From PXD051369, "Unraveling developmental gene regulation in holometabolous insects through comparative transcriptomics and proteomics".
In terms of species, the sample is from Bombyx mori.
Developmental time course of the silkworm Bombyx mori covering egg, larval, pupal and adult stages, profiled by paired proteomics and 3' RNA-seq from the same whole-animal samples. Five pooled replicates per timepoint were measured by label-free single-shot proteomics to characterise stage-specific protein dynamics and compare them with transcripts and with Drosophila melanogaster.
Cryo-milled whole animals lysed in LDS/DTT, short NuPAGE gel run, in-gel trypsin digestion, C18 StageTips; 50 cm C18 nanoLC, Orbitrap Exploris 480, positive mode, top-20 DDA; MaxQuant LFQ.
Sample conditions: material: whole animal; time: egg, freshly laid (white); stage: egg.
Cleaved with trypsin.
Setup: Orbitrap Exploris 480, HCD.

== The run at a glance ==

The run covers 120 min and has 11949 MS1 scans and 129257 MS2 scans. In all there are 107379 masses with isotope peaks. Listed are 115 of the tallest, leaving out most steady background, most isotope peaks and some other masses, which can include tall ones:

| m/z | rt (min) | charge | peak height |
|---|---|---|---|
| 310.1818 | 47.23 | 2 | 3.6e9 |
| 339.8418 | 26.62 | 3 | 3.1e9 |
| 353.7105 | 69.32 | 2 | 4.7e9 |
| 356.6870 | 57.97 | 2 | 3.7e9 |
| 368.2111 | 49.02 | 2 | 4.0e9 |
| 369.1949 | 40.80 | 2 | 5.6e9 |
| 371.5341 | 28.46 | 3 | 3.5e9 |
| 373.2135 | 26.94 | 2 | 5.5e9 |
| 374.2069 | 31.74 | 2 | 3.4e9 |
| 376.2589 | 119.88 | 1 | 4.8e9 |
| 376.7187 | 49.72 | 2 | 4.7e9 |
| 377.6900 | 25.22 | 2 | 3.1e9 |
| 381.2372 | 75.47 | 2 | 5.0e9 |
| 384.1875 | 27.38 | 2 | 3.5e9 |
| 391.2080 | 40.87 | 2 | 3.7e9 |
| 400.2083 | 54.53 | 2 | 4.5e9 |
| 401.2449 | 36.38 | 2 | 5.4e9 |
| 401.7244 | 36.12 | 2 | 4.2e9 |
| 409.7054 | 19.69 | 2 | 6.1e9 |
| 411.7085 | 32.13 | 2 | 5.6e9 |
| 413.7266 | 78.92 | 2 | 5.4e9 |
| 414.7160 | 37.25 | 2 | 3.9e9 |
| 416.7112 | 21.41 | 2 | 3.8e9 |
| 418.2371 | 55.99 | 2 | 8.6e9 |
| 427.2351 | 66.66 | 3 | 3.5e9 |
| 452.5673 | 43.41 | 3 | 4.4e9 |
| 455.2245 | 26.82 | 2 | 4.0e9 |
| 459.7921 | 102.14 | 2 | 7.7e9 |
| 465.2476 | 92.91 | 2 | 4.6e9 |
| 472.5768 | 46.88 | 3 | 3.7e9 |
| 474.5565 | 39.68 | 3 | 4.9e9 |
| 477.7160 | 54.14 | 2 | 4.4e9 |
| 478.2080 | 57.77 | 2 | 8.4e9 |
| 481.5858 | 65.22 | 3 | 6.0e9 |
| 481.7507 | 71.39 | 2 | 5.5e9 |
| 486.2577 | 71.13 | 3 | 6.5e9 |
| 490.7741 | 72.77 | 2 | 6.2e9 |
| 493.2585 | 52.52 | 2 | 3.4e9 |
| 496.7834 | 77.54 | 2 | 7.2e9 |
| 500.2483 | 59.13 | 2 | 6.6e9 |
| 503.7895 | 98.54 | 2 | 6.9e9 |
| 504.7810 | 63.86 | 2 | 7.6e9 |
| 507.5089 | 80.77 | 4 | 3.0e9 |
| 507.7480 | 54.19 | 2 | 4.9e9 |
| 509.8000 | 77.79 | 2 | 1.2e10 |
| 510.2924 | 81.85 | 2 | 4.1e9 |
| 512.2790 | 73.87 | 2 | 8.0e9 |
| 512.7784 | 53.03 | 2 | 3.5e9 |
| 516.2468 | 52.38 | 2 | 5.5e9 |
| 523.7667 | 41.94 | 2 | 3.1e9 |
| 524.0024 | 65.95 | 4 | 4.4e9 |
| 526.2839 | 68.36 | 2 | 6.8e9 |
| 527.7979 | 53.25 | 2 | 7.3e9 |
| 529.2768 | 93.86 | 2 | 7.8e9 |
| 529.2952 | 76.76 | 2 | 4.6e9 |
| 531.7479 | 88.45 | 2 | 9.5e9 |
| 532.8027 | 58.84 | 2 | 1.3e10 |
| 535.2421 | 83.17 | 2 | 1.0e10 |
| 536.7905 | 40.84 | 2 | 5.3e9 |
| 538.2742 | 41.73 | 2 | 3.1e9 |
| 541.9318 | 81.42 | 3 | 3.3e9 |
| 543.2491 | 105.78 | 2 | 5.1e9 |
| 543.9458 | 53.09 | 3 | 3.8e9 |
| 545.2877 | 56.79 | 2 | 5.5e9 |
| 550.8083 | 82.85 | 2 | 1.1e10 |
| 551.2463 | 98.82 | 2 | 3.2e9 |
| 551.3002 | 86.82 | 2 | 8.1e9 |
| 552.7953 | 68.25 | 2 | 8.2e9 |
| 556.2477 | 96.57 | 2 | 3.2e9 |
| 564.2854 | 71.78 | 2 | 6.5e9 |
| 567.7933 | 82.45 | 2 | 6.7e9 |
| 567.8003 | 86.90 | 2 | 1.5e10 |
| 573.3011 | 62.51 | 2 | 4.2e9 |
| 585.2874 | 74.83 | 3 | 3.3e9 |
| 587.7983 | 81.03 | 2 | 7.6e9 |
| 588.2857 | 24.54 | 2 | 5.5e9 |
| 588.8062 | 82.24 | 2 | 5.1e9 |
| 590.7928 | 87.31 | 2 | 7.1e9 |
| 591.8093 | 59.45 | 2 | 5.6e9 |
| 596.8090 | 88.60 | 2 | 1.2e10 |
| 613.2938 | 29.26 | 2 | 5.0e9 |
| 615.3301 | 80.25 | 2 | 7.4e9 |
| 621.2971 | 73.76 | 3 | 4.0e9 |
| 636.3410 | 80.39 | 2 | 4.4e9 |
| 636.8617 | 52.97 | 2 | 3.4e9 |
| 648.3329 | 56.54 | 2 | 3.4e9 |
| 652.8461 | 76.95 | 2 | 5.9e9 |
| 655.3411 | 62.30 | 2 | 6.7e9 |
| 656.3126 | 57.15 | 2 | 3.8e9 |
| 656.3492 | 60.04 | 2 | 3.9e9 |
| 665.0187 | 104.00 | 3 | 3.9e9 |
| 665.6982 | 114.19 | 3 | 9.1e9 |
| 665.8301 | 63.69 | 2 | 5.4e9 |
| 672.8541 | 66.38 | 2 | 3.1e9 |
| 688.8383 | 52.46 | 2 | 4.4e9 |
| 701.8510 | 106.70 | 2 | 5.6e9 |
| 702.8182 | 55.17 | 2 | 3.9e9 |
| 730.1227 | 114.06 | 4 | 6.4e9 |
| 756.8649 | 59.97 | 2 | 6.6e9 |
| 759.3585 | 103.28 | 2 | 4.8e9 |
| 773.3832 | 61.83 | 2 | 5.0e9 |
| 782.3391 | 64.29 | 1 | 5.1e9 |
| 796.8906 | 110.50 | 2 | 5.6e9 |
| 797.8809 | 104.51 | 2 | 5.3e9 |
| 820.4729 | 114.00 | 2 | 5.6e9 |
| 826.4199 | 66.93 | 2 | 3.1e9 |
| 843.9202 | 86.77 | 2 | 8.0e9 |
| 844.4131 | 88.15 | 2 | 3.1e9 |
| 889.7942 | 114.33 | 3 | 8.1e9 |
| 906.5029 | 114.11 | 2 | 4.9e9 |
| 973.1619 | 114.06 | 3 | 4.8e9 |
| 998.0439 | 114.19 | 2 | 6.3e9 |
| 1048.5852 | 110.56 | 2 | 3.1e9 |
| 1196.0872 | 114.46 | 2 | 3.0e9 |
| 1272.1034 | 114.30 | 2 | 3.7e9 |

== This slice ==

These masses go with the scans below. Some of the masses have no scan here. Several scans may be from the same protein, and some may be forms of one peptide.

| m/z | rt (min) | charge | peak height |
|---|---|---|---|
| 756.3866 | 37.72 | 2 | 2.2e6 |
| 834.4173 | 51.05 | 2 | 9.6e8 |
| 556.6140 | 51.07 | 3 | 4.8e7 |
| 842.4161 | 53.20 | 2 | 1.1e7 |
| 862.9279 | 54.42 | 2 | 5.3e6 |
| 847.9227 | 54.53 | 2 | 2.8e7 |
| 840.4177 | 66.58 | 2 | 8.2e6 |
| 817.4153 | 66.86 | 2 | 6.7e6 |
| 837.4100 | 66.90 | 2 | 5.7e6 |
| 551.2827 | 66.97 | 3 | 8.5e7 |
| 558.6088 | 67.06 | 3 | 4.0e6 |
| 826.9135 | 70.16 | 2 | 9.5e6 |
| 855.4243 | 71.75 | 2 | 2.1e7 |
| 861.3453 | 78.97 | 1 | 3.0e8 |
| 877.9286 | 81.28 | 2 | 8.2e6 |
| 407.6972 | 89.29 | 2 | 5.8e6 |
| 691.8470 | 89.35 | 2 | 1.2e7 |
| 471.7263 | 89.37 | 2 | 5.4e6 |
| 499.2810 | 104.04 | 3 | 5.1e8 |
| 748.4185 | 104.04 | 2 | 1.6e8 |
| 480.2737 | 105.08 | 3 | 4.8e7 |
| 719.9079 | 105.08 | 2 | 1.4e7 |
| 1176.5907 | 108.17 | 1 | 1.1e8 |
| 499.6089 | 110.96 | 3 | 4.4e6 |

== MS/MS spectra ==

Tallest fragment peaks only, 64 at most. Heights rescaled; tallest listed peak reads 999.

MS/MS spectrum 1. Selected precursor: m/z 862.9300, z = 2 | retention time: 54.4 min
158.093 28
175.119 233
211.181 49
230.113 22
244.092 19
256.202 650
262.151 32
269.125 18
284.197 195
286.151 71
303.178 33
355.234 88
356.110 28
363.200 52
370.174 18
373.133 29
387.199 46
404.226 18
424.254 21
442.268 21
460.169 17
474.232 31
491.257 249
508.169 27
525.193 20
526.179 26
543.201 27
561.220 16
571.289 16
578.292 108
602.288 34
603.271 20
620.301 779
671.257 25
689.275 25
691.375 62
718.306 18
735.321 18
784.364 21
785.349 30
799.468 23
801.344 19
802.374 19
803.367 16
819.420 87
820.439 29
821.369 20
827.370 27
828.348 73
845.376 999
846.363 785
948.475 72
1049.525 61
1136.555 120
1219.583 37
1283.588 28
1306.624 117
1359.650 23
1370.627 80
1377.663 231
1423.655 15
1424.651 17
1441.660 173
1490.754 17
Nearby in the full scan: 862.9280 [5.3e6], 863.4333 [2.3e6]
Putative peptide: (+57.02)-LIASM(+15.99)STEQLSQTSR (likely)
From: Vitellogenin (VG, Q27309), if the peptide is right
What each peak is: 158.093 = y1-NH3, 175.119 = y1, 256.202 = a2, 262.151 = y2, 284.197 = b2, 355.234 = b3, 363.200 = y3, 424.254 = b4-H2O, 442.268 = b4, 474.232 = y4-NH3, 491.257 = y4, 571.289 = b5-H2O, 578.292 = y5, 691.375 = y6, 948.475 = y8, 1049.525 = y9, 1136.555 = y10, 1283.588 = y11, 1306.624 = y12-CH4SO, 1370.627 = y12, 1377.663 = y13-CH4SO, 1423.655 = y13-H2O, 1424.651 = y13-H2O isotope, 1441.660 = y13, 1490.754 = y14-CH4SO

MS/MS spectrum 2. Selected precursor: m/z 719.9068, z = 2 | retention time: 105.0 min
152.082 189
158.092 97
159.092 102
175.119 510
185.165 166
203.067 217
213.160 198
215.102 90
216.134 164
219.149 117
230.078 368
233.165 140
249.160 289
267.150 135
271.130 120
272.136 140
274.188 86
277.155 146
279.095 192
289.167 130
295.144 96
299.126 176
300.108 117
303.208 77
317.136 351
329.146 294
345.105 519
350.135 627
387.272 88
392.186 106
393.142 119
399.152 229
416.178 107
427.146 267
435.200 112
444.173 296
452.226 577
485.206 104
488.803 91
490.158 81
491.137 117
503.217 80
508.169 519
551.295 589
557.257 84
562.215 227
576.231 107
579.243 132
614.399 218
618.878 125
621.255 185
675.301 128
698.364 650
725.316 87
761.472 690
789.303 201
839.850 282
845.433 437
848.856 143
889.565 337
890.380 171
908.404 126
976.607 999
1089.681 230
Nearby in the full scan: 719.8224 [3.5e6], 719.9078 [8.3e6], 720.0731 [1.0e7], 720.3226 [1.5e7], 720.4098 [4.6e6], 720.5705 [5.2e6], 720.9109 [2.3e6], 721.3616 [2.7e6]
Putative peptide: SDFLSKFNILVR (near certain)
From: Vitellogenin (VG, Q27309)
What each peak is: 158.092 = y1-NH3, 175.119 = y1, 203.067 = b2, 274.188 = y2, 350.135 = b3, 387.272 = y3, 488.803 = y8(2+), 614.399 = y5, 618.878 = y10(2+), 761.472 = y6, 889.565 = y7, 1089.681 = y9

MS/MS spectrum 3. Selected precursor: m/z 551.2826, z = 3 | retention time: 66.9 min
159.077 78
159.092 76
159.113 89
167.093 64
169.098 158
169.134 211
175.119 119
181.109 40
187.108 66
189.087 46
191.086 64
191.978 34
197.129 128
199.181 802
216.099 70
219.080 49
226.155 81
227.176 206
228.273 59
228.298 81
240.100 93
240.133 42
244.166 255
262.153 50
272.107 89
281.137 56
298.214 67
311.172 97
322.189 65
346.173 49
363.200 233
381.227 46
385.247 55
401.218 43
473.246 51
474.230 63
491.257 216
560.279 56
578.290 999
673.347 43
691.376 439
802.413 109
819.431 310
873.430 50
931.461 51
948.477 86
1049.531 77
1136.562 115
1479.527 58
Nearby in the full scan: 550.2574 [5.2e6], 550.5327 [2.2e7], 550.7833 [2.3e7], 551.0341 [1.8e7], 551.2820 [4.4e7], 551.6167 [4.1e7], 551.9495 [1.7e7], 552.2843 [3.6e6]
Putative peptide: LIASMSTEQLSQTSR (near certain)
From: Vitellogenin (VG, Q27309)
What each peak is: 159.077 = int(AS), 175.119 = y1, 189.087 = int(ST), 191.086 = int(SM-CO), 199.181 = a2, 216.099 = int(SQ), 219.080 = int(SM), 227.176 = b2, 262.153 = y2, 281.137 = y5-NH3(2+), 298.214 = b3, 346.173 = y3-NH3, 363.200 = y3, 385.247 = b4, 401.218 = y7-H2O(2+), 473.246 = y4-H2O, 474.230 = y4-NH3, 491.257 = y4, 560.279 = y5-H2O, 578.290 = y5, 691.376 = y6, 802.413 = y7-NH3, 819.431 = y7, 931.461 = y8-NH3, 948.477 = y8, 1049.531 = y9, 1136.562 = y10

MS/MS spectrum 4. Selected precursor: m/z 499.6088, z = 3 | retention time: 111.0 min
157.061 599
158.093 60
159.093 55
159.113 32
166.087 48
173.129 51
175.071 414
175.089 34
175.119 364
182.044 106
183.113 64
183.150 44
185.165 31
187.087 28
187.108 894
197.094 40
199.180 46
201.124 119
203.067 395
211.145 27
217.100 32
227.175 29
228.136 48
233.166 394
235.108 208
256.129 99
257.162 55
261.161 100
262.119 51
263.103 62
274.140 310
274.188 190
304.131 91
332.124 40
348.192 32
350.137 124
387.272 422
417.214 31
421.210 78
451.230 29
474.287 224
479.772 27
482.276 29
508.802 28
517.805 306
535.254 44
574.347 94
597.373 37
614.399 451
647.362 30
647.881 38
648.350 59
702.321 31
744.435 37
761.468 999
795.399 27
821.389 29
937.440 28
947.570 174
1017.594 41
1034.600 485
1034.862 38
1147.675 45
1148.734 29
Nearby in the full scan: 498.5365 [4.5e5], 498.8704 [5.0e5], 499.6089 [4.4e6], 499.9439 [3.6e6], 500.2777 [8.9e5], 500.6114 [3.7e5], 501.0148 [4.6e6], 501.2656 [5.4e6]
Compared with scan 2, the neutral mass is about 58.01 Da heavier. Shared peaks include scan 2's b2, b3, y1, y2, y3, y5 and y6. Moved by the same mass, divided by the ion's charge: scan 2's y7 to 947.570, y8(2+) to 517.805, y9 to 1147.675, y10(2+) to 647.881.
Putative peptide: SDFLSK(+58.01)FNILVR (likely)
From: Vitellogenin (VG, Q27309), if the peptide is right
What each peak is: 158.093 = y1-NH3, 173.129 = int(LS-CO), 175.071 = a2, 175.119 = y1, 183.113 = int(LS-H2O), 199.180 = int(IL-CO), 201.124 = int(LS), 203.067 = b2, 227.175 = int(IL), 228.136 = int(NI), 233.166 = int(FL-CO), 235.108 = int(DF-CO), 256.129 = int(SK(+58.01)-H2O), 257.162 = y2-NH3, 261.161 = int(FL), 262.119 = int(FN), 263.103 = int(DF), 274.140 = int(SK(+58.01)), 274.188 = y2, 332.124 = b3-H2O, 348.192 = int(FLS), 350.137 = b3, 387.272 = y3, 421.210 = int(SK(+58.01)F), 474.287 = y7(2+), 508.802 = y8-H2O(2+), 517.805 = y8(2+), 535.254 = int(SK(+58.01)FN), 574.347 = y9(2+), 597.373 = y5-NH3, 614.399 = y5, 647.881 = y10(2+), 744.435 = y6-NH3, 761.468 = y6, 947.570 = y7, 1034.600 = y8, 1147.675 = y9

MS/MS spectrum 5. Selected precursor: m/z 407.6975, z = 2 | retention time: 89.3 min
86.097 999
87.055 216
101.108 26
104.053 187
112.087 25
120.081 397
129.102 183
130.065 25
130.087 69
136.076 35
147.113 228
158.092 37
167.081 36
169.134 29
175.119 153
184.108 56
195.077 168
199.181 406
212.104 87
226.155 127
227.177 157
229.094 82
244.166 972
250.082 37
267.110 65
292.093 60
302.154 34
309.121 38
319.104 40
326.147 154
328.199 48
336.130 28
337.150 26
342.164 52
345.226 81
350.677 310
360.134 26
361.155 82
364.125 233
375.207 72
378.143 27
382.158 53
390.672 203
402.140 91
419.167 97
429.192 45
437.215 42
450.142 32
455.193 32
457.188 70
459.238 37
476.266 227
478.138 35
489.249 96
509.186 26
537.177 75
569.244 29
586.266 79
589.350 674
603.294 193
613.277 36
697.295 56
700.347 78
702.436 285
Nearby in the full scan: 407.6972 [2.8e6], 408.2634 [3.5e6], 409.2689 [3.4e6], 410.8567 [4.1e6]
Putative peptide: NPNNMPK (near certain)
From: Vitellogenin (VG, Q27309)
What each peak is: 87.055 = a1, 101.108 = immonium K, 104.053 = immonium M, 129.102 = y1-H2O, 130.087 = y1-NH3, 147.113 = y1, 184.108 = a2, 195.077 = b2-NH3, 212.104 = b2, 226.155 = y2-H2O, 244.166 = y2, 309.121 = b3-NH3, 326.147 = b3, 342.164 = y6-NH3(2+), 350.677 = y6(2+), 360.134 = int(NNM), 375.207 = y3, 457.188 = int(PNNM), 489.249 = y4, 586.266 = y5-NH3, 603.294 = y5, 700.347 = y6

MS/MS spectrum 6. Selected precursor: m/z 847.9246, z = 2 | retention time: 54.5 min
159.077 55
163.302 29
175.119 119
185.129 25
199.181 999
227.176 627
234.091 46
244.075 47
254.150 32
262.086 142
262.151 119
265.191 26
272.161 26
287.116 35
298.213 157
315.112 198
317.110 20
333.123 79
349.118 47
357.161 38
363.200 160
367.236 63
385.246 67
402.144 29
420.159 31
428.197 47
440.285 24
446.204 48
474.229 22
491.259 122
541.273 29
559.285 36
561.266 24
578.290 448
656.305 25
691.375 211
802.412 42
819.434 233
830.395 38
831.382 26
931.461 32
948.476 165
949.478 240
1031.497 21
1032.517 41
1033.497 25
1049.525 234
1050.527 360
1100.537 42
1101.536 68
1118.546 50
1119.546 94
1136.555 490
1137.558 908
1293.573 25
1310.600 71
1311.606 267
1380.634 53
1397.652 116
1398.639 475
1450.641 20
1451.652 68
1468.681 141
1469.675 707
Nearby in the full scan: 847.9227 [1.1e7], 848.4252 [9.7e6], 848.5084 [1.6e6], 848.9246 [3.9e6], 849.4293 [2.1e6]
Putative peptide: unidentified

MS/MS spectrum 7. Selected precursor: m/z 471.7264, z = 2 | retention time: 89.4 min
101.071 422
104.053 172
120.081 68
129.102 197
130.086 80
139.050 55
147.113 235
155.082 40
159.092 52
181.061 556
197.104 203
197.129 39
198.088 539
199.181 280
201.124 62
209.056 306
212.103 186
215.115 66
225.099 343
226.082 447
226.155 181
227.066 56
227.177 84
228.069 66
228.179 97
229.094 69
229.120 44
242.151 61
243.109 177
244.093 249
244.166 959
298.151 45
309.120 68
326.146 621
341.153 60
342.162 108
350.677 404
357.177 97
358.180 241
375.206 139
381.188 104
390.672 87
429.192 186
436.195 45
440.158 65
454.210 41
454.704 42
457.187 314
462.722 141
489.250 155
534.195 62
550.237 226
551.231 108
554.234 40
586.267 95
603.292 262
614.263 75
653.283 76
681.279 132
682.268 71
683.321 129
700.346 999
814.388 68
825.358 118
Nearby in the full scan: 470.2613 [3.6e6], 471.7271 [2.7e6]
Relative to scan 5, the neutral mass is about 128.06 Da heavier. Shared peaks include that scan's y1, y2, y3, y4, y5, y6 and y6(2+). Moved by the same mass: scan 5's b3 to 454.210 (b4 here).
Putative peptide: QNPNNMPK (near certain)
From: Vitellogenin (VG, Q27309)
What each peak is: 101.071 = a1, 104.053 = immonium M, 129.102 = y1-H2O, 130.086 = y1-NH3, 147.113 = y1, 212.103 = int(NP), 215.115 = a2, 225.099 = b2-H2O, 226.082 = b2-NH3, 226.155 = y2-H2O, 229.094 = int(NN), 243.109 = b2, 244.166 = y2, 326.146 = int(NPN), 342.162 = y6-NH3(2+), 350.677 = y6(2+), 358.180 = y3-NH3, 375.206 = y3, 436.195 = b4-H2O, 454.210 = b4, 457.187 = int(PNNM), 462.722 = precursor-H2O(2+), 489.250 = y4, 550.237 = b5-H2O, 586.267 = y5-NH3, 603.292 = y5, 681.279 = b6-H2O, 682.268 = b6-NH3, 683.321 = y6-NH3, 700.346 = y6, 814.388 = y7

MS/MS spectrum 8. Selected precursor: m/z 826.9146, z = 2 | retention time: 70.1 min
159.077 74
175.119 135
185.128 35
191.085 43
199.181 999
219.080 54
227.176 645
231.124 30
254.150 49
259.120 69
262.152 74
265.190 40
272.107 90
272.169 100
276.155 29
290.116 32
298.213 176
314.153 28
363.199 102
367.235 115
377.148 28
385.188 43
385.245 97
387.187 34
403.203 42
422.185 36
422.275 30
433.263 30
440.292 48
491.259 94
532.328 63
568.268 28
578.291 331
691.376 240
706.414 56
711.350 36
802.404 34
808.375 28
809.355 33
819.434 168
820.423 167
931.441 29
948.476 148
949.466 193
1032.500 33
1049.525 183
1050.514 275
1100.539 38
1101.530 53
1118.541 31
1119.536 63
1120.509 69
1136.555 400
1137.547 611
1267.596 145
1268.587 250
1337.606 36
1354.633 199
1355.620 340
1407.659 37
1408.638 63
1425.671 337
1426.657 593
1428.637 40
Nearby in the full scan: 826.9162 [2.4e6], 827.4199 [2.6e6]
Putative peptide: LIASMSTEQLSQTSR as its M+1 isotope (toss-up); else LIASMSTEQ(+0.98)LSQTSR (long shot)
A deamidated peptide is hard to tell from a heavier isotope of the unmodified one.
From: Vitellogenin (VG, Q27309)
What each peak is (top candidate): 159.077 = int(AS), 175.119 = y1, 185.128 = int(IA), 191.085 = int(SM-CO), 199.181 = a2, 219.080 = int(SM), 227.176 = b2, 262.152 = y2, 272.107 = int(ASM-H2O), 290.116 = int(ASM), 298.213 = b3, 363.199 = y3, 367.235 = b4-H2O, 377.148 = int(ASMS), 385.245 = b4, 403.203 = int(IASM), 491.259 = y4, 578.291 = y5, 691.376 = y6, 802.404 = y7-NH3, 819.434 = y7, 948.476 = y8, 1032.500 = y9-NH3, 1049.525 = y9, 1118.541 = y10-H2O, 1119.536 = y10-NH3, 1136.555 = y10, 1267.596 = y11, 1337.606 = y12-NH3, 1354.633 = y12, 1407.659 = y13-H2O, 1408.638 = y13-NH3, 1425.671 = y13

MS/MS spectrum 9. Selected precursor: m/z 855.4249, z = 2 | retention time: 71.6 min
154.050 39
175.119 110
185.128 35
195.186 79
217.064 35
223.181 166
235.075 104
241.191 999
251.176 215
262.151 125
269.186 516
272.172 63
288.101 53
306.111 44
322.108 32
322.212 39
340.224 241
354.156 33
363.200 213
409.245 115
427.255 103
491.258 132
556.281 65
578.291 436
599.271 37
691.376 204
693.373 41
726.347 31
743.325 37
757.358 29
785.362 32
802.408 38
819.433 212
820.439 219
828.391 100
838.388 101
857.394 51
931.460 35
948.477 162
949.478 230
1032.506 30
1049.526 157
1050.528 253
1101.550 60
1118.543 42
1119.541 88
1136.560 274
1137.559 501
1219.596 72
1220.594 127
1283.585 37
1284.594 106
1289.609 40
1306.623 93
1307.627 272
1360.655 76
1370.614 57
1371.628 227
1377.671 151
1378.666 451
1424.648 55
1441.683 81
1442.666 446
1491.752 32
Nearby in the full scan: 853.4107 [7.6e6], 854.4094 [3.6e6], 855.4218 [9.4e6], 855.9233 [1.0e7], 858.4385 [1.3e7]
Against scan 3, the neutral mass is about 58.01 Da heavier. Shared peaks include scan 3's y3, y4, y5, y6, y7, y8, y9 and y10.
Putative peptide: (+42.01)-LIASM(+15.99)STEQLSQTSR (likely)
From: Vitellogenin (VG, Q27309), if the peptide is right
What each peak is: 175.119 = y1, 185.128 = int(IA), 217.064 = int(SM(+15.99)-H2O), 235.075 = int(SM(+15.99)), 241.191 = a2, 251.176 = b2-H2O, 262.151 = y2, 269.186 = b2, 288.101 = int(ASM(+15.99)-H2O), 306.111 = int(ASM(+15.99)), 322.108 = int(SM(+15.99)S), 322.212 = b3-H2O, 340.224 = b3, 363.200 = y3, 409.245 = b4-H2O, 427.255 = b4, 491.258 = y4, 556.281 = b5-H2O, 578.291 = y5, 691.376 = y6, 802.408 = y7-NH3, 819.433 = y7, 820.439 = y7 isotope, 948.477 = y8, 1032.506 = y9-NH3, 1049.526 = y9, 1118.543 = y10-H2O, 1136.560 = y10, 1219.596 = b11, 1283.585 = y11, 1306.623 = y12-CH4SO, 1370.614 = y12, 1377.671 = y13-CH4SO, 1424.648 = y13-NH3

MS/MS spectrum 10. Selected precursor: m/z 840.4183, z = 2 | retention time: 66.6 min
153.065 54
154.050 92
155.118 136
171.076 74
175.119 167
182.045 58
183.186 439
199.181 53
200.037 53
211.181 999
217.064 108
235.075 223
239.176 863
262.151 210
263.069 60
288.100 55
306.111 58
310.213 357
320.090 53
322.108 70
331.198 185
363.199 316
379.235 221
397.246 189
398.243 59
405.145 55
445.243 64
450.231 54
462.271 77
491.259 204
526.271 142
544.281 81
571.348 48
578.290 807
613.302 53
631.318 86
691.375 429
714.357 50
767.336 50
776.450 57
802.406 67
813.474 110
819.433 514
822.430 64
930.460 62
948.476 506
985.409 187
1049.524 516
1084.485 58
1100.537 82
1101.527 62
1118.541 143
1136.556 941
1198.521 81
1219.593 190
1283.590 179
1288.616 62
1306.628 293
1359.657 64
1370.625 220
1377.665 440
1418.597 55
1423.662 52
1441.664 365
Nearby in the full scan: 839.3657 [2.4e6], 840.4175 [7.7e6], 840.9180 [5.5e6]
Relative to scan 3, the neutral mass is about 28.00 Da heavier. The peaks in common include that scan's y3, y4, y5, y6, y7, y8, y9 and y10.
Putative peptide: (+27.99)-LIASMSTEQLSQTSR (likely); else LIAS(+27.99)MSTEQLSQTSR (long shot)
The site of the modification is ambiguous.
From: Vitellogenin (VG, Q27309)
What each peak is (top candidate): 175.119 = y1, 262.151 = y2, 288.100 = int(SMS-H2O), 306.111 = int(SMS), 363.199 = y3, 491.259 = y4, 526.271 = b5-H2O, 544.281 = b5, 578.290 = y5, 613.302 = b6-H2O, 631.318 = b6, 691.375 = y6, 802.406 = y7-NH3, 819.433 = y7, 930.460 = y8-H2O, 948.476 = y8, 1049.524 = y9, 1118.541 = y10-H2O, 1136.556 = y10

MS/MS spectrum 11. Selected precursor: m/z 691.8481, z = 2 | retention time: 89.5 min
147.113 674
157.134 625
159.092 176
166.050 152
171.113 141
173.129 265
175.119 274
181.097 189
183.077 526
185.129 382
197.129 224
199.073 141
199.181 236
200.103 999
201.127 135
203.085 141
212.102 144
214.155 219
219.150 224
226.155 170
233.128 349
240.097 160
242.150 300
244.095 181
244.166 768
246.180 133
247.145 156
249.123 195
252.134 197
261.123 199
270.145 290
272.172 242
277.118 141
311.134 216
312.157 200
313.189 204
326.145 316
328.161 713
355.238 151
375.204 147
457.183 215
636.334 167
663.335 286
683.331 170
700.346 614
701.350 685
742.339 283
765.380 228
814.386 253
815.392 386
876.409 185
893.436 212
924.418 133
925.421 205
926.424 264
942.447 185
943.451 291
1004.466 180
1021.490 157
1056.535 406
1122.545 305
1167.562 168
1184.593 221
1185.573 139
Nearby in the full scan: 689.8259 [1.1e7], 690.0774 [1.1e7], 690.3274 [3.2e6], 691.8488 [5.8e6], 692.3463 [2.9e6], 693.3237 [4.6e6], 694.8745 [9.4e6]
Relative to scan 7, the neutral mass is about 440.24 Da heavier. The two peak together, so the shorter may have broken off the longer in the ion source. Recurring here: that scan's y1, y2, y3, y6 and y7.
Putative peptide: AQQLQNPNNMPK (near certain)
From: Vitellogenin (VG, Q27309)
What each peak is: 147.113 = y1, 183.077 = b2-NH3, 200.103 = b2, 226.155 = y2-H2O, 244.166 = y2, 311.134 = b3-NH3, 326.145 = int(NPN), 328.161 = b3, 375.204 = y3, 683.331 = precursor-NH3(2+), 700.346 = y6, 814.386 = y7, 925.421 = y8-NH3, 942.447 = y8

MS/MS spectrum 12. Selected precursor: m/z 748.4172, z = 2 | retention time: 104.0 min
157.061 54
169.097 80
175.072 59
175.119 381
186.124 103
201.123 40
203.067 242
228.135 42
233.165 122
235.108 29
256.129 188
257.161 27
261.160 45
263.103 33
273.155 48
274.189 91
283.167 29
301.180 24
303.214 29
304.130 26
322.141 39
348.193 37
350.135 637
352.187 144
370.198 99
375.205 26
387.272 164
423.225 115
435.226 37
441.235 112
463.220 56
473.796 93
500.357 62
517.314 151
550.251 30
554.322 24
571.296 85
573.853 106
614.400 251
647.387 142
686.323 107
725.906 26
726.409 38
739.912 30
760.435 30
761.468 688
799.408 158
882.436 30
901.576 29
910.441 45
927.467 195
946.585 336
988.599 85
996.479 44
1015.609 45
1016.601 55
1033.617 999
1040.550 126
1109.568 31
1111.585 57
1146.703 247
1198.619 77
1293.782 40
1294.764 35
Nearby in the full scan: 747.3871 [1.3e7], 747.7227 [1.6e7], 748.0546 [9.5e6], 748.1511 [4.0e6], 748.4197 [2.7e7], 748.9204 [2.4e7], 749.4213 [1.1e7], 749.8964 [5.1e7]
Against scan 2, this peptide measures about 57.02 Da heavier. Recurring here: that scan's b2, b3, y1, y2, y3, y5 and y6. Moved by the same mass, divided by the ion's charge: that scan's y7 to 946.585, y8(2+) to 517.314, y9 to 1146.703, y10(2+) to 647.387.
Putative peptide: SDFLSK(+57.02)FNILVR (very likely)
From: Vitellogenin (VG, Q27309)
What each peak is: 175.072 = a2, 175.119 = y1, 201.123 = int(LS), 203.067 = b2, 228.135 = int(NI), 233.165 = int(FL-CO), 235.108 = int(DF-CO), 257.161 = y2-NH3, 261.160 = int(FL), 263.103 = int(DF), 273.155 = int(SK(+57.02)), 274.189 = y2, 322.141 = a3, 348.193 = int(FLS), 350.135 = b3, 375.205 = int(FNI), 387.272 = y3, 435.226 = a4, 463.220 = b4, 473.796 = y7(2+), 500.357 = y4, 517.314 = y8(2+), 550.251 = b5, 573.853 = y9(2+), 614.400 = y5, 647.387 = y10(2+), 739.912 = precursor-NH3(2+), 761.468 = y6, 882.436 = b7, 946.585 = y7, 996.479 = b8, 1015.609 = y8-H2O, 1033.617 = y8, 1109.568 = b9, 1146.703 = y9, 1293.782 = y10

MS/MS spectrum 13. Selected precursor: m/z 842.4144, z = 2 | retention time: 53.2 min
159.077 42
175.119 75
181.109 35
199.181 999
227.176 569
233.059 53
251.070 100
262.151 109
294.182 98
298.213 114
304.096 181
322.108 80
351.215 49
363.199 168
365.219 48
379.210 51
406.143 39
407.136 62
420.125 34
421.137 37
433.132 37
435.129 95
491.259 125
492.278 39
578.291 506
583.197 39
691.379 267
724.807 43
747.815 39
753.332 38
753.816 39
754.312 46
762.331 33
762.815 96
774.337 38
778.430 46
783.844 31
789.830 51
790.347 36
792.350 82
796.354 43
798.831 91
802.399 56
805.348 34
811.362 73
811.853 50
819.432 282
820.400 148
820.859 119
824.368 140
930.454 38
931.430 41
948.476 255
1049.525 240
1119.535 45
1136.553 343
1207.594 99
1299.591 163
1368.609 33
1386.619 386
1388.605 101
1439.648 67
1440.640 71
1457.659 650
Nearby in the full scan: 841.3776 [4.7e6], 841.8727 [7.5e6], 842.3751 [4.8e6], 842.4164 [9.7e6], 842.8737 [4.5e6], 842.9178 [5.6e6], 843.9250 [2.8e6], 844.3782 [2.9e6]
Against scan 3, the neutral mass is about 31.99 Da heavier. Recurring here: that scan's y3, y4, y5, y6, y7, y8, y9 and y10.
Putative peptide: LIASM(+31.99)STEQLSQTSR (very likely)
From: Vitellogenin (VG, Q27309)
What each peak is: 159.077 = int(AS), 175.119 = y1, 199.181 = a2, 227.176 = b2, 233.059 = int(SM(+31.99)-H2O), 251.070 = int(SM(+31.99)), 262.151 = y2, 298.213 = b3, 304.096 = int(ASM(+31.99)-H2O), 322.108 = int(ASM(+31.99)), 363.199 = y3, 491.259 = y4, 578.291 = y5, 691.379 = y6, 802.399 = y7-NH3, 819.432 = y7, 948.476 = y8, 1049.525 = y9, 1119.535 = y10-NH3, 1136.553 = y10, 1299.591 = y11, 1368.609 = y12-H2O, 1386.619 = y12, 1439.648 = y13-H2O, 1440.640 = y13-NH3, 1457.659 = y13

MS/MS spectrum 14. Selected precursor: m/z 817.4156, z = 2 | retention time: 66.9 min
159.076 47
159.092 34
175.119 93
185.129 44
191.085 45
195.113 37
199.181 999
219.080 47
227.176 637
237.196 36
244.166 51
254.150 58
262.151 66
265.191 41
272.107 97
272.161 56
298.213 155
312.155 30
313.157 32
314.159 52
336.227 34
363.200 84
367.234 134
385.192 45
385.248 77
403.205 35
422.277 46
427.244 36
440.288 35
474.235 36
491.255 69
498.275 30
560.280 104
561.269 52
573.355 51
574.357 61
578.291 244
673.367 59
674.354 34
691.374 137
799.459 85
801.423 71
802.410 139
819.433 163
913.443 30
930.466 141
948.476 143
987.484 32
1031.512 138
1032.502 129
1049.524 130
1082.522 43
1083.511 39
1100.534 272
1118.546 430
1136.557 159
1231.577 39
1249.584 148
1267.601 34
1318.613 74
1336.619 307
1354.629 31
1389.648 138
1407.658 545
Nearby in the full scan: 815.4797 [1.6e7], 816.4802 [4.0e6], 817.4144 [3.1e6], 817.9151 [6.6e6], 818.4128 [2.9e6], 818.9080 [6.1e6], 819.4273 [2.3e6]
Putative peptide: LIASMS(-18.01)TEQLSQTSR (toss-up); else LIASMST(-18.01)EQLSQTSR (long shot); else LIASMSTE(-18.01)QLSQTSR (long shot)
The site of the modification is ambiguous.
From: Vitellogenin (VG, Q27309)
What each peak is (top candidate): 159.076 = int(AS), 175.119 = y1, 185.129 = int(IA), 191.085 = int(SM-CO), 199.181 = a2, 219.080 = int(SM), 227.176 = b2, 254.150 = int(IAS-H2O), 262.151 = y2, 272.161 = int(IAS), 298.213 = b3, 363.200 = y3, 367.234 = b4-H2O, 385.248 = b4, 474.235 = y4-NH3, 491.255 = y4, 498.275 = b5-H2O, 560.280 = y5-H2O, 561.269 = y5-NH3, 578.291 = y5, 673.367 = y6-H2O, 674.354 = y6-NH3, 691.374 = y6, 801.423 = y7-H2O, 802.410 = y7-NH3, 819.433 = y7, 930.466 = y8-H2O, 948.476 = y8, 1031.512 = y9-H2O, 1032.502 = y9-NH3, 1049.524 = y9, 1100.534 = y10-H2O, 1118.546 = y10, 1231.577 = y11-H2O, 1249.584 = y11, 1318.613 = y12-H2O, 1336.619 = y12, 1389.648 = y13-H2O, 1407.658 = y13

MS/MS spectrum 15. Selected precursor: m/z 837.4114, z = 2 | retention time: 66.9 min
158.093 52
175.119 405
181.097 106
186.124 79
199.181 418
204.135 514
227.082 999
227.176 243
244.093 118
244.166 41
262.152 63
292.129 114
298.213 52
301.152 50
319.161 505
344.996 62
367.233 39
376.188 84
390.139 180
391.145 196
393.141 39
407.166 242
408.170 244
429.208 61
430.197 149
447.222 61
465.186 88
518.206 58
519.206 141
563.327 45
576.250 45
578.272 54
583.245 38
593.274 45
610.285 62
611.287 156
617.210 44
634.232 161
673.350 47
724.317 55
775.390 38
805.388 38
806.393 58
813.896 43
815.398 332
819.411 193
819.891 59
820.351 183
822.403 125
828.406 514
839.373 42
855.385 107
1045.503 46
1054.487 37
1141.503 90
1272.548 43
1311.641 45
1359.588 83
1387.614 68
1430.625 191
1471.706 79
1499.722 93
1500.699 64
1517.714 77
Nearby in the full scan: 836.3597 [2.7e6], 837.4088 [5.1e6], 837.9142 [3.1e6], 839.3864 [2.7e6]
Putative peptide: LIASMSTEQLSQTSR with a sodium ion in place of a proton (+21.982 Da); the site is not settled (long shot)
From: Vitellogenin (VG, Q27309), if the peptide is right
What each peak is: 158.093 = y1-NH3, 175.119 = y1, 199.181 = a2, 227.176 = b2, 262.152 = y2, 298.213 = b3, 367.233 = b4-H2O, 673.350 = y6-H2O, 724.317 = y13(2+), 828.406 = precursor-H2O(2+), 855.385 = b8, 1054.487 = y9-NH3, 1141.503 = y10-NH3, 1272.548 = y11-NH3, 1311.641 = b12, 1359.588 = y12-NH3, 1430.625 = y13-NH3, 1471.706 = a14, 1499.722 = b14

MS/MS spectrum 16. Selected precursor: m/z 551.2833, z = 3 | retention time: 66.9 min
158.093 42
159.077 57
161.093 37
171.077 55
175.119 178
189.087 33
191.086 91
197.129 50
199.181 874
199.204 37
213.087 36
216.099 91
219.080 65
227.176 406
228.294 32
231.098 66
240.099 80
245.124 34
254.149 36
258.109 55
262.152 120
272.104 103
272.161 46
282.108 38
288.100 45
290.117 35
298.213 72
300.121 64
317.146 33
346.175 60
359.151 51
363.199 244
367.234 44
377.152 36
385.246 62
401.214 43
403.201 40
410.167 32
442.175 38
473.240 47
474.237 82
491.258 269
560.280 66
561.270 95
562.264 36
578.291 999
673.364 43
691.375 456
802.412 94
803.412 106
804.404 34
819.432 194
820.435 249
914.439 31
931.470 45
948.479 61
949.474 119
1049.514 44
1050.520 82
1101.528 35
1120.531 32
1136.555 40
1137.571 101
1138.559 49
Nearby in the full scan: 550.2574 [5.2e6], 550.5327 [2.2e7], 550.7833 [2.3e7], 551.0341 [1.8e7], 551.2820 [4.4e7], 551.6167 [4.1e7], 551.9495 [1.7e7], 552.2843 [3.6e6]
The same precursor as scan 3 and at about the same time. Recurring here: that scan's y2, y3, y4, y5, y6, y7, y8 and y10.
Putative peptide: LIASMSTEQLSQTSR (near certain)
From: Vitellogenin (VG, Q27309)
What each peak is: 158.093 = y1-NH3, 159.077 = int(AS), 161.093 = int(ST-CO), 171.077 = int(ST-H2O), 175.119 = y1, 189.087 = int(ST), 191.086 = int(SM-CO), 199.181 = a2, 213.087 = int(TE-H2O), 216.099 = int(SQ), 219.080 = int(SM), 227.176 = b2, 231.098 = int(TE), 240.099 = int(EQ-H2O), 245.124 = y2-NH3, 254.149 = int(IAS-H2O), 258.109 = int(EQ), 262.152 = y2, 272.161 = int(IAS), 290.117 = int(ASM), 298.213 = b3, 317.146 = int(SQT), 346.175 = y3-NH3, 363.199 = y3, 367.234 = b4-H2O, 377.152 = int(ASMS), 385.246 = b4, 401.214 = y7-H2O(2+), 403.201 = int(IASM), 474.237 = y4-NH3, 491.258 = y4, 560.280 = y5-H2O, 578.291 = y5, 673.364 = y6-H2O, 691.375 = y6, 802.412 = y7-NH3, 819.432 = y7, 948.479 = y8, 1136.555 = y10

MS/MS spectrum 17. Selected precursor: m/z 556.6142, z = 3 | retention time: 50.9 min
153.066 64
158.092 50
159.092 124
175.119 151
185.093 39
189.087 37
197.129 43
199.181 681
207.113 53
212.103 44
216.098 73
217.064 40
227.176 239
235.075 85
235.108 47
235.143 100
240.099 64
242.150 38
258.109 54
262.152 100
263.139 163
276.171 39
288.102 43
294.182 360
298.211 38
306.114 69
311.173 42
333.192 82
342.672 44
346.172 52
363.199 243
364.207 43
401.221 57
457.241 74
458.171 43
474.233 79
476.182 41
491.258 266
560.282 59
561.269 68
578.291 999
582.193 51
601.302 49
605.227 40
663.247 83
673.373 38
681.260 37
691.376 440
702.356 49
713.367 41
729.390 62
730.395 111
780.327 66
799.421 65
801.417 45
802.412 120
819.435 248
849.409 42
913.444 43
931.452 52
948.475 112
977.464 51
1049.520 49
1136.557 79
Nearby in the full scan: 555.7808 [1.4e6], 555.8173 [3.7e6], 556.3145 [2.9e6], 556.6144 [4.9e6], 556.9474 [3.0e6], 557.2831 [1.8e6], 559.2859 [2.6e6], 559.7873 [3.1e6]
Against scan 16, the neutral mass is about 15.99 Da heavier. Recurring here: that scan's y2, y3, y4, y5, y6, y7, y8 and y10.
Putative peptide: LIASM(+15.99)STEQLSQTSR (near certain)
From: Vitellogenin (VG, Q27309)
What each peak is: 158.092 = y1-NH3, 175.119 = y1, 189.087 = int(ST), 199.181 = a2, 216.098 = int(SQ), 217.064 = int(SM(+15.99)-H2O), 227.176 = b2, 235.075 = int(SM(+15.99)), 240.099 = int(EQ-H2O), 242.150 = int(QL), 258.109 = int(EQ), 262.152 = y2, 288.102 = int(ASM(+15.99)-H2O), 298.211 = b3, 306.114 = int(ASM(+15.99)), 346.172 = y3-NH3, 363.199 = y3, 457.241 = int(QLSQ), 474.233 = y4-NH3, 491.258 = y4, 560.282 = y5-H2O, 561.269 = y5-NH3, 578.291 = y5, 601.302 = b6-H2O, 691.376 = y6, 702.356 = b7-H2O, 801.417 = y7-H2O, 802.412 = y7-NH3, 819.435 = y7, 849.409 = b8, 931.452 = y8-NH3, 948.475 = y8, 977.464 = b9, 1049.520 = y9, 1136.557 = y10

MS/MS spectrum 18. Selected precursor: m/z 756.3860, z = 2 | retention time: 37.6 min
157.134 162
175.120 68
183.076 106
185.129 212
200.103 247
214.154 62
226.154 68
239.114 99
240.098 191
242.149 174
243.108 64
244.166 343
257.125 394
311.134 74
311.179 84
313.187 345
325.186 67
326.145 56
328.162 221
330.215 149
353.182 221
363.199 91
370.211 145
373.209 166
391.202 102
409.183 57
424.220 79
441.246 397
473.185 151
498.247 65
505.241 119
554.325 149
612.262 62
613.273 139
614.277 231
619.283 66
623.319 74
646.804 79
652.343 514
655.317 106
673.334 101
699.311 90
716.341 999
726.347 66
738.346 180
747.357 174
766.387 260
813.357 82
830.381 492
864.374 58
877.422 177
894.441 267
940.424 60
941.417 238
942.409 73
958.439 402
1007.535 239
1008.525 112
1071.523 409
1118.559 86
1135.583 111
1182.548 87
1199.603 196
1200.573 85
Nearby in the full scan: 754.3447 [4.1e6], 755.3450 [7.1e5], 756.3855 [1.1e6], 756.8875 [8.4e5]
Putative peptide: IAQQLQNPNNM(+15.99)PK (near certain)
From: Vitellogenin (VG, Q27309)
What each peak is: 157.134 = a2, 185.129 = b2, 200.103 = int(AQ), 214.154 = int(QL-CO), 226.154 = y2-H2O, 242.149 = int(QL), 243.108 = int(QN), 244.166 = y2, 257.125 = int(QQ), 313.187 = b3, 326.145 = int(NPN), 328.162 = int(AQQ), 370.211 = int(QQL), 391.202 = y3, 424.220 = b4-NH3, 441.246 = b4, 473.185 = int(PNNM(+15.99)), 505.241 = y4, 554.325 = b5, 619.283 = y5, 652.343 = y6-CH4SO, 699.311 = y6-NH3, 716.341 = y6, 766.387 = y7-CH4SO, 813.357 = y7-NH3, 830.381 = y7, 894.441 = y8-CH4SO, 941.417 = y8-NH3, 958.439 = y8, 1007.535 = b9, 1071.523 = y9, 1135.583 = y10-CH4SO, 1182.548 = y10-NH3

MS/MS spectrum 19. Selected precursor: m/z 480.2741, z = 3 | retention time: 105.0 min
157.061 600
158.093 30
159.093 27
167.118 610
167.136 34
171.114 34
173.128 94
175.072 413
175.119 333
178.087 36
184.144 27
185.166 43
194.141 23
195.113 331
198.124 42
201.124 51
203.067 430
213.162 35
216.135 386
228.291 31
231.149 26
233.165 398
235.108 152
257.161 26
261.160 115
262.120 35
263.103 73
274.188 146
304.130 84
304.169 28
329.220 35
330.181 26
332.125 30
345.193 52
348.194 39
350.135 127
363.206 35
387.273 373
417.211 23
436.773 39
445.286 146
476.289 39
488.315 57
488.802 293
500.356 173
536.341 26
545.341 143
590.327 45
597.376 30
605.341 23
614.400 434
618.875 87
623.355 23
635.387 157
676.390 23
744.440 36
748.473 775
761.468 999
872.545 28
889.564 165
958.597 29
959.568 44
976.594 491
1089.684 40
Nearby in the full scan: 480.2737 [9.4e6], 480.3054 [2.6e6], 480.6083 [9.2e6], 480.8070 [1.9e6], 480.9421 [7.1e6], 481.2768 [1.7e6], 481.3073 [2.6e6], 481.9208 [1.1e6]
The same neutral mass as scan 2, at another charge and at about the same time. Shared peaks include scan 2's y2, y3, y5, y6, y7, y8(2+), y9 and y10(2+).
Putative peptide: SDFLSKFNILVR (near certain)
From: Vitellogenin (VG, Q27309)
What each peak is: 158.093 = y1-NH3, 173.128 = int(LS-CO), 175.072 = a2, 175.119 = y1, 185.166 = int(LV-CO), 194.141 = y3(2+), 198.124 = int(SK-H2O), 201.124 = int(LS), 203.067 = b2, 213.162 = int(LV), 216.135 = int(SK), 233.165 = int(FL-CO), 235.108 = int(DF-CO), 257.161 = y2-NH3, 261.160 = int(FL), 262.120 = int(FN), 263.103 = int(DF), 274.188 = y2, 329.220 = int(LSK), 330.181 = int(FLS-H2O), 332.125 = b3-H2O, 345.193 = int(SKF-H2O), 348.194 = int(FLS), 350.135 = b3, 363.206 = int(SKF), 387.273 = y3, 436.773 = y7-NH3(2+), 445.286 = y7(2+), 476.289 = int(FLSK), 488.802 = y8(2+), 500.356 = y4, 536.341 = y9-H2O(2+), 545.341 = y9(2+), 597.376 = y5-NH3, 614.400 = y5, 618.875 = y10(2+), 676.390 = y11(2+), 744.440 = y6-NH3, 761.468 = y6, 872.545 = y7-NH3, 889.564 = y7, 959.568 = y8-NH3, 976.594 = y8, 1089.684 = y9

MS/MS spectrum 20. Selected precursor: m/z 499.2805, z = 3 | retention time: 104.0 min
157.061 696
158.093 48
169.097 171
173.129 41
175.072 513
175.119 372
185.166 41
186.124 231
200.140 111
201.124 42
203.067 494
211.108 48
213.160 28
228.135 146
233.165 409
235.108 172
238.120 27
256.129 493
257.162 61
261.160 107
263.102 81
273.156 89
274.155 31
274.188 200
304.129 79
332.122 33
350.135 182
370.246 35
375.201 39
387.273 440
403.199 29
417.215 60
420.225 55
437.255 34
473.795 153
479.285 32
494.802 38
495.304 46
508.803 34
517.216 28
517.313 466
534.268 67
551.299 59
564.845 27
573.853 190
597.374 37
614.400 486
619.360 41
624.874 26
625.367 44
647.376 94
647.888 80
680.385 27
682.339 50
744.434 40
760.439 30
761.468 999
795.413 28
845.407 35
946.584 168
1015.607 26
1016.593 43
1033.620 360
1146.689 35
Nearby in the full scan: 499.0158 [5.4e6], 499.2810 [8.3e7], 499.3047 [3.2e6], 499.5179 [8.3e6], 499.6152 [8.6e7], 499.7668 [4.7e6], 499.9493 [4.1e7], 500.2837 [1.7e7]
The same neutral mass as scan 12, in a different charge state and at about the same time. Shared peaks include that scan's y3, y5, y6, y7, y7(2+), y8, y8(2+) and y9(2+).
Putative peptide: SDFLSK(+57.02)FNILVR (very likely)
From: Vitellogenin (VG, Q27309)
What each peak is: 158.093 = y1-NH3, 173.129 = int(LS-CO), 175.072 = a2, 175.119 = y1, 185.166 = int(LV-CO), 200.140 = int(NI-CO), 201.124 = int(LS), 203.067 = b2, 213.160 = int(LV), 228.135 = int(NI), 233.165 = int(FL-CO), 235.108 = int(DF-CO), 257.162 = y2-NH3, 261.160 = int(FL), 263.102 = int(DF), 273.156 = int(SK(+57.02)), 274.188 = y2, 332.122 = b3-H2O, 350.135 = b3, 370.246 = y3-NH3, 375.201 = int(FNI), 387.273 = y3, 420.225 = int(SK(+57.02)F), 473.795 = y7(2+), 508.803 = y8-NH3(2+), 517.313 = y8(2+), 534.268 = int(SK(+57.02)FN), 564.845 = y9-H2O(2+), 573.853 = y9(2+), 597.374 = y5-NH3, 614.400 = y5, 744.434 = y6-NH3, 761.468 = y6, 946.584 = y7, 1015.607 = y8-H2O, 1016.593 = y8-NH3, 1033.620 = y8

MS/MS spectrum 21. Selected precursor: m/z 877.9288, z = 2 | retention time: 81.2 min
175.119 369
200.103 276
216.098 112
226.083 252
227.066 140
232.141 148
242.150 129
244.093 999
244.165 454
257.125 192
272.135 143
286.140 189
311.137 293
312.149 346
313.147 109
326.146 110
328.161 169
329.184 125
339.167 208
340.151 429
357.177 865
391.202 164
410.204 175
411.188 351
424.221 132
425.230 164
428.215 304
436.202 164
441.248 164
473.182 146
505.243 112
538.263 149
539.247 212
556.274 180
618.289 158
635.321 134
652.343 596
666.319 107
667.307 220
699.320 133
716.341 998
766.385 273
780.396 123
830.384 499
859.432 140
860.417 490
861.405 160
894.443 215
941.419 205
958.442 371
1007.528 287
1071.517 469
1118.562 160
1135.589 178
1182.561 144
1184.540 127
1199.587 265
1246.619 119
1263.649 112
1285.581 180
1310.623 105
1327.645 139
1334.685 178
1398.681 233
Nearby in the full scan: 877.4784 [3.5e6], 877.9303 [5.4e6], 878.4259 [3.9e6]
Relative to scan 18, the neutral mass is about 243.09 Da heavier. Shared peaks include scan 18's y2, y3, y4, y6, y7 and y8. Shifted by that mass: that scan's b2 to 428.215 (b4 here), b3 to 556.274 (b5 here).
Putative peptide: QDIAQQLQNPNNM(+15.99)PK (near certain)
From: Vitellogenin (VG, Q27309)
What each peak is: 200.103 = int(AQ), 216.098 = a2, 226.083 = b2-H2O, 227.066 = b2-NH3, 242.150 = int(QL), 244.093 = b2, 244.165 = y2, 257.125 = int(QQ), 326.146 = int(NPN), 328.161 = int(AQQ), 329.184 = a3, 339.167 = b3-H2O, 340.151 = b3-NH3, 357.177 = b3, 391.202 = y3, 410.204 = b4-H2O, 411.188 = b4-NH3, 428.215 = b4, 441.248 = y4-CH4SO, 473.182 = int(PNNM(+15.99)), 505.243 = y4, 538.263 = b5-H2O, 539.247 = b5-NH3, 556.274 = b5, 652.343 = y6-CH4SO, 666.319 = b6-H2O, 667.307 = b6-NH3, 699.320 = y6-NH3, 716.341 = y6, 766.385 = y7-CH4SO, 780.396 = b7-NH3, 830.384 = y7, 894.443 = y8-CH4SO, 941.419 = y8-NH3, 958.442 = y8, 1007.528 = y9-CH4SO, 1118.562 = b10-H2O, 1135.589 = y10-CH4SO, 1182.561 = y10-NH3, 1199.587 = y10, 1263.649 = y11-CH4SO, 1310.623 = y11-NH3, 1327.645 = y11, 1334.685 = y12-CH4SO, 1398.681 = y12

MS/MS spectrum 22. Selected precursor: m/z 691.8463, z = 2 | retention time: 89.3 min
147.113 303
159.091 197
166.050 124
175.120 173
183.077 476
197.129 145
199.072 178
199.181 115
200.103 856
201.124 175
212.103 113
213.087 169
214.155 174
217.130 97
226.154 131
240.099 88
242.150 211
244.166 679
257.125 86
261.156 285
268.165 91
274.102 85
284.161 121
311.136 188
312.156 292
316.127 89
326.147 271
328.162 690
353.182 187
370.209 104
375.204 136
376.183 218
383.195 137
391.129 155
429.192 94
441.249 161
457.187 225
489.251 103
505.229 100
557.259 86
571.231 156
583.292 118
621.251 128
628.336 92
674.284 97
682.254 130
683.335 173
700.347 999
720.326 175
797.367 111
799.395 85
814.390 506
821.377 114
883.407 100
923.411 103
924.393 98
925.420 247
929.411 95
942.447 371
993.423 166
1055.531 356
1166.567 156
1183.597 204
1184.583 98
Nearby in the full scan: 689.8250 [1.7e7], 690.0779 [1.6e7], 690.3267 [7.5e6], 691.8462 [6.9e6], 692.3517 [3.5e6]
The same precursor as scan 11 and at about the same time. The peaks in common include that scan's b2, b3, y1, y2, y3, y6, y7 and y8.
Putative peptide: AQQLQNPNNMPK (near certain)
From: Vitellogenin (VG, Q27309)
What each peak is: 147.113 = y1, 183.077 = b2-NH3, 200.103 = b2, 212.103 = int(NP), 214.155 = int(QL-CO), 226.154 = y2-H2O, 242.150 = int(QL), 244.166 = y2, 257.125 = int(QQ), 311.136 = b3-NH3, 326.147 = int(NPN), 328.162 = b3, 370.209 = int(QQL), 375.204 = y3, 441.249 = b4, 457.187 = int(PNNM), 489.251 = y4, 700.347 = y6, 797.367 = y7-NH3, 814.390 = y7, 925.420 = y8-NH3, 942.447 = y8, 1055.531 = y9, 1166.567 = y10-NH3, 1183.597 = y10

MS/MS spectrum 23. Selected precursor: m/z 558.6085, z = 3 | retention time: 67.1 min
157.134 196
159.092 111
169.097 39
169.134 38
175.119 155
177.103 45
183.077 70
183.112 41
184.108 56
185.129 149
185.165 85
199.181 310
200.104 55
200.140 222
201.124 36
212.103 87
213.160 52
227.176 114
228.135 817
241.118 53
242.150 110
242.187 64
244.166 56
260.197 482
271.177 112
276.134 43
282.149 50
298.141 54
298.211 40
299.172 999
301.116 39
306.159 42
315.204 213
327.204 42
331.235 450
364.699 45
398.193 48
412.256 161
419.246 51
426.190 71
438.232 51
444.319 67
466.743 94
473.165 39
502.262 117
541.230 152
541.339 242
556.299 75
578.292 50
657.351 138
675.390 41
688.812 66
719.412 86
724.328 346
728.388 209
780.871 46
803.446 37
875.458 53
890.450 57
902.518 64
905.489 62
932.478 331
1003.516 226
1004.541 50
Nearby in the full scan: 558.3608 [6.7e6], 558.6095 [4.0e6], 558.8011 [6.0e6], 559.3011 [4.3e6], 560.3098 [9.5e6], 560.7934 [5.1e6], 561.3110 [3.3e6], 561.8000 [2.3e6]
Putative peptide: no confident match

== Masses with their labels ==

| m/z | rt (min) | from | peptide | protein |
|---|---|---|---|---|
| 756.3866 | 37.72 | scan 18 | IAQQLQNPNNM(+15.99)PK | VG |
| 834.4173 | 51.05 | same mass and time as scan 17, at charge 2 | LIASM(+15.99)STEQLSQTSR | VG |
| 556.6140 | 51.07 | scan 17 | LIASM(+15.99)STEQLSQTSR | VG |
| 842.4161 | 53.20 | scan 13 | LIASM(+31.99)STEQLSQTSR | VG |
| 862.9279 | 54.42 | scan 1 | (+57.02)-LIASM(+15.99)STEQLSQTSR (uncertain) | VG, if the peptide is right |
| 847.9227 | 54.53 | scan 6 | unassigned | - |
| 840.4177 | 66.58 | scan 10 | (+27.99)-LIASMSTEQLSQTSR (site uncertain) | VG |
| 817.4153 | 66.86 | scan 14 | LIASMS(-18.01)TEQLSQTSR (site uncertain) | VG |
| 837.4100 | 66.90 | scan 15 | LIASMSTEQLSQTSR + a sodium ion in place of a proton (+21.982 Da) (site open) (only a guess) | VG, if the peptide is right |
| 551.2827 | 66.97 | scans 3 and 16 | LIASMSTEQLSQTSR | VG |
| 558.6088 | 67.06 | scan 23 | unassigned | - |
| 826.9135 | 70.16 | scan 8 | LIASMSTEQLSQTSR as its M+1 isotope (uncertain) | VG |
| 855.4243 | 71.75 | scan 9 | (+42.01)-LIASM(+15.99)STEQLSQTSR (uncertain) | VG, if the peptide is right |
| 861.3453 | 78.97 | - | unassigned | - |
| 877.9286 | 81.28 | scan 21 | QDIAQQLQNPNNM(+15.99)PK | VG |
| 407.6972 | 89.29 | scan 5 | NPNNMPK | VG |
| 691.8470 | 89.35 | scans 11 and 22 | AQQLQNPNNMPK | VG |
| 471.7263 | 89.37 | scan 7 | QNPNNMPK | VG |
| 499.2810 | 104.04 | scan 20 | SDFLSK(+57.02)FNILVR | VG |
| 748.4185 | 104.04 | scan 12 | SDFLSK(+57.02)FNILVR | VG |
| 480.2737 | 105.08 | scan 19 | SDFLSKFNILVR | VG |
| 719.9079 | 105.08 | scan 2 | SDFLSKFNILVR | VG |
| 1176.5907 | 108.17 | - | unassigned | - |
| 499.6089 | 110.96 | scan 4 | SDFLSK(+58.01)FNILVR (uncertain) | VG, if the peptide is right |

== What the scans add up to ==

- Scans 2, 3, 5, 7, 8, 10, 11, 12, 13, 14, 16, 17, 18, 19, 20, 21 and 22: 7 peptides of Vitellogenin (VG, Q27309). These scans cover residues 440-481 of its 1782 residues. Scans 1, 4, 9 and 15 may belong here too.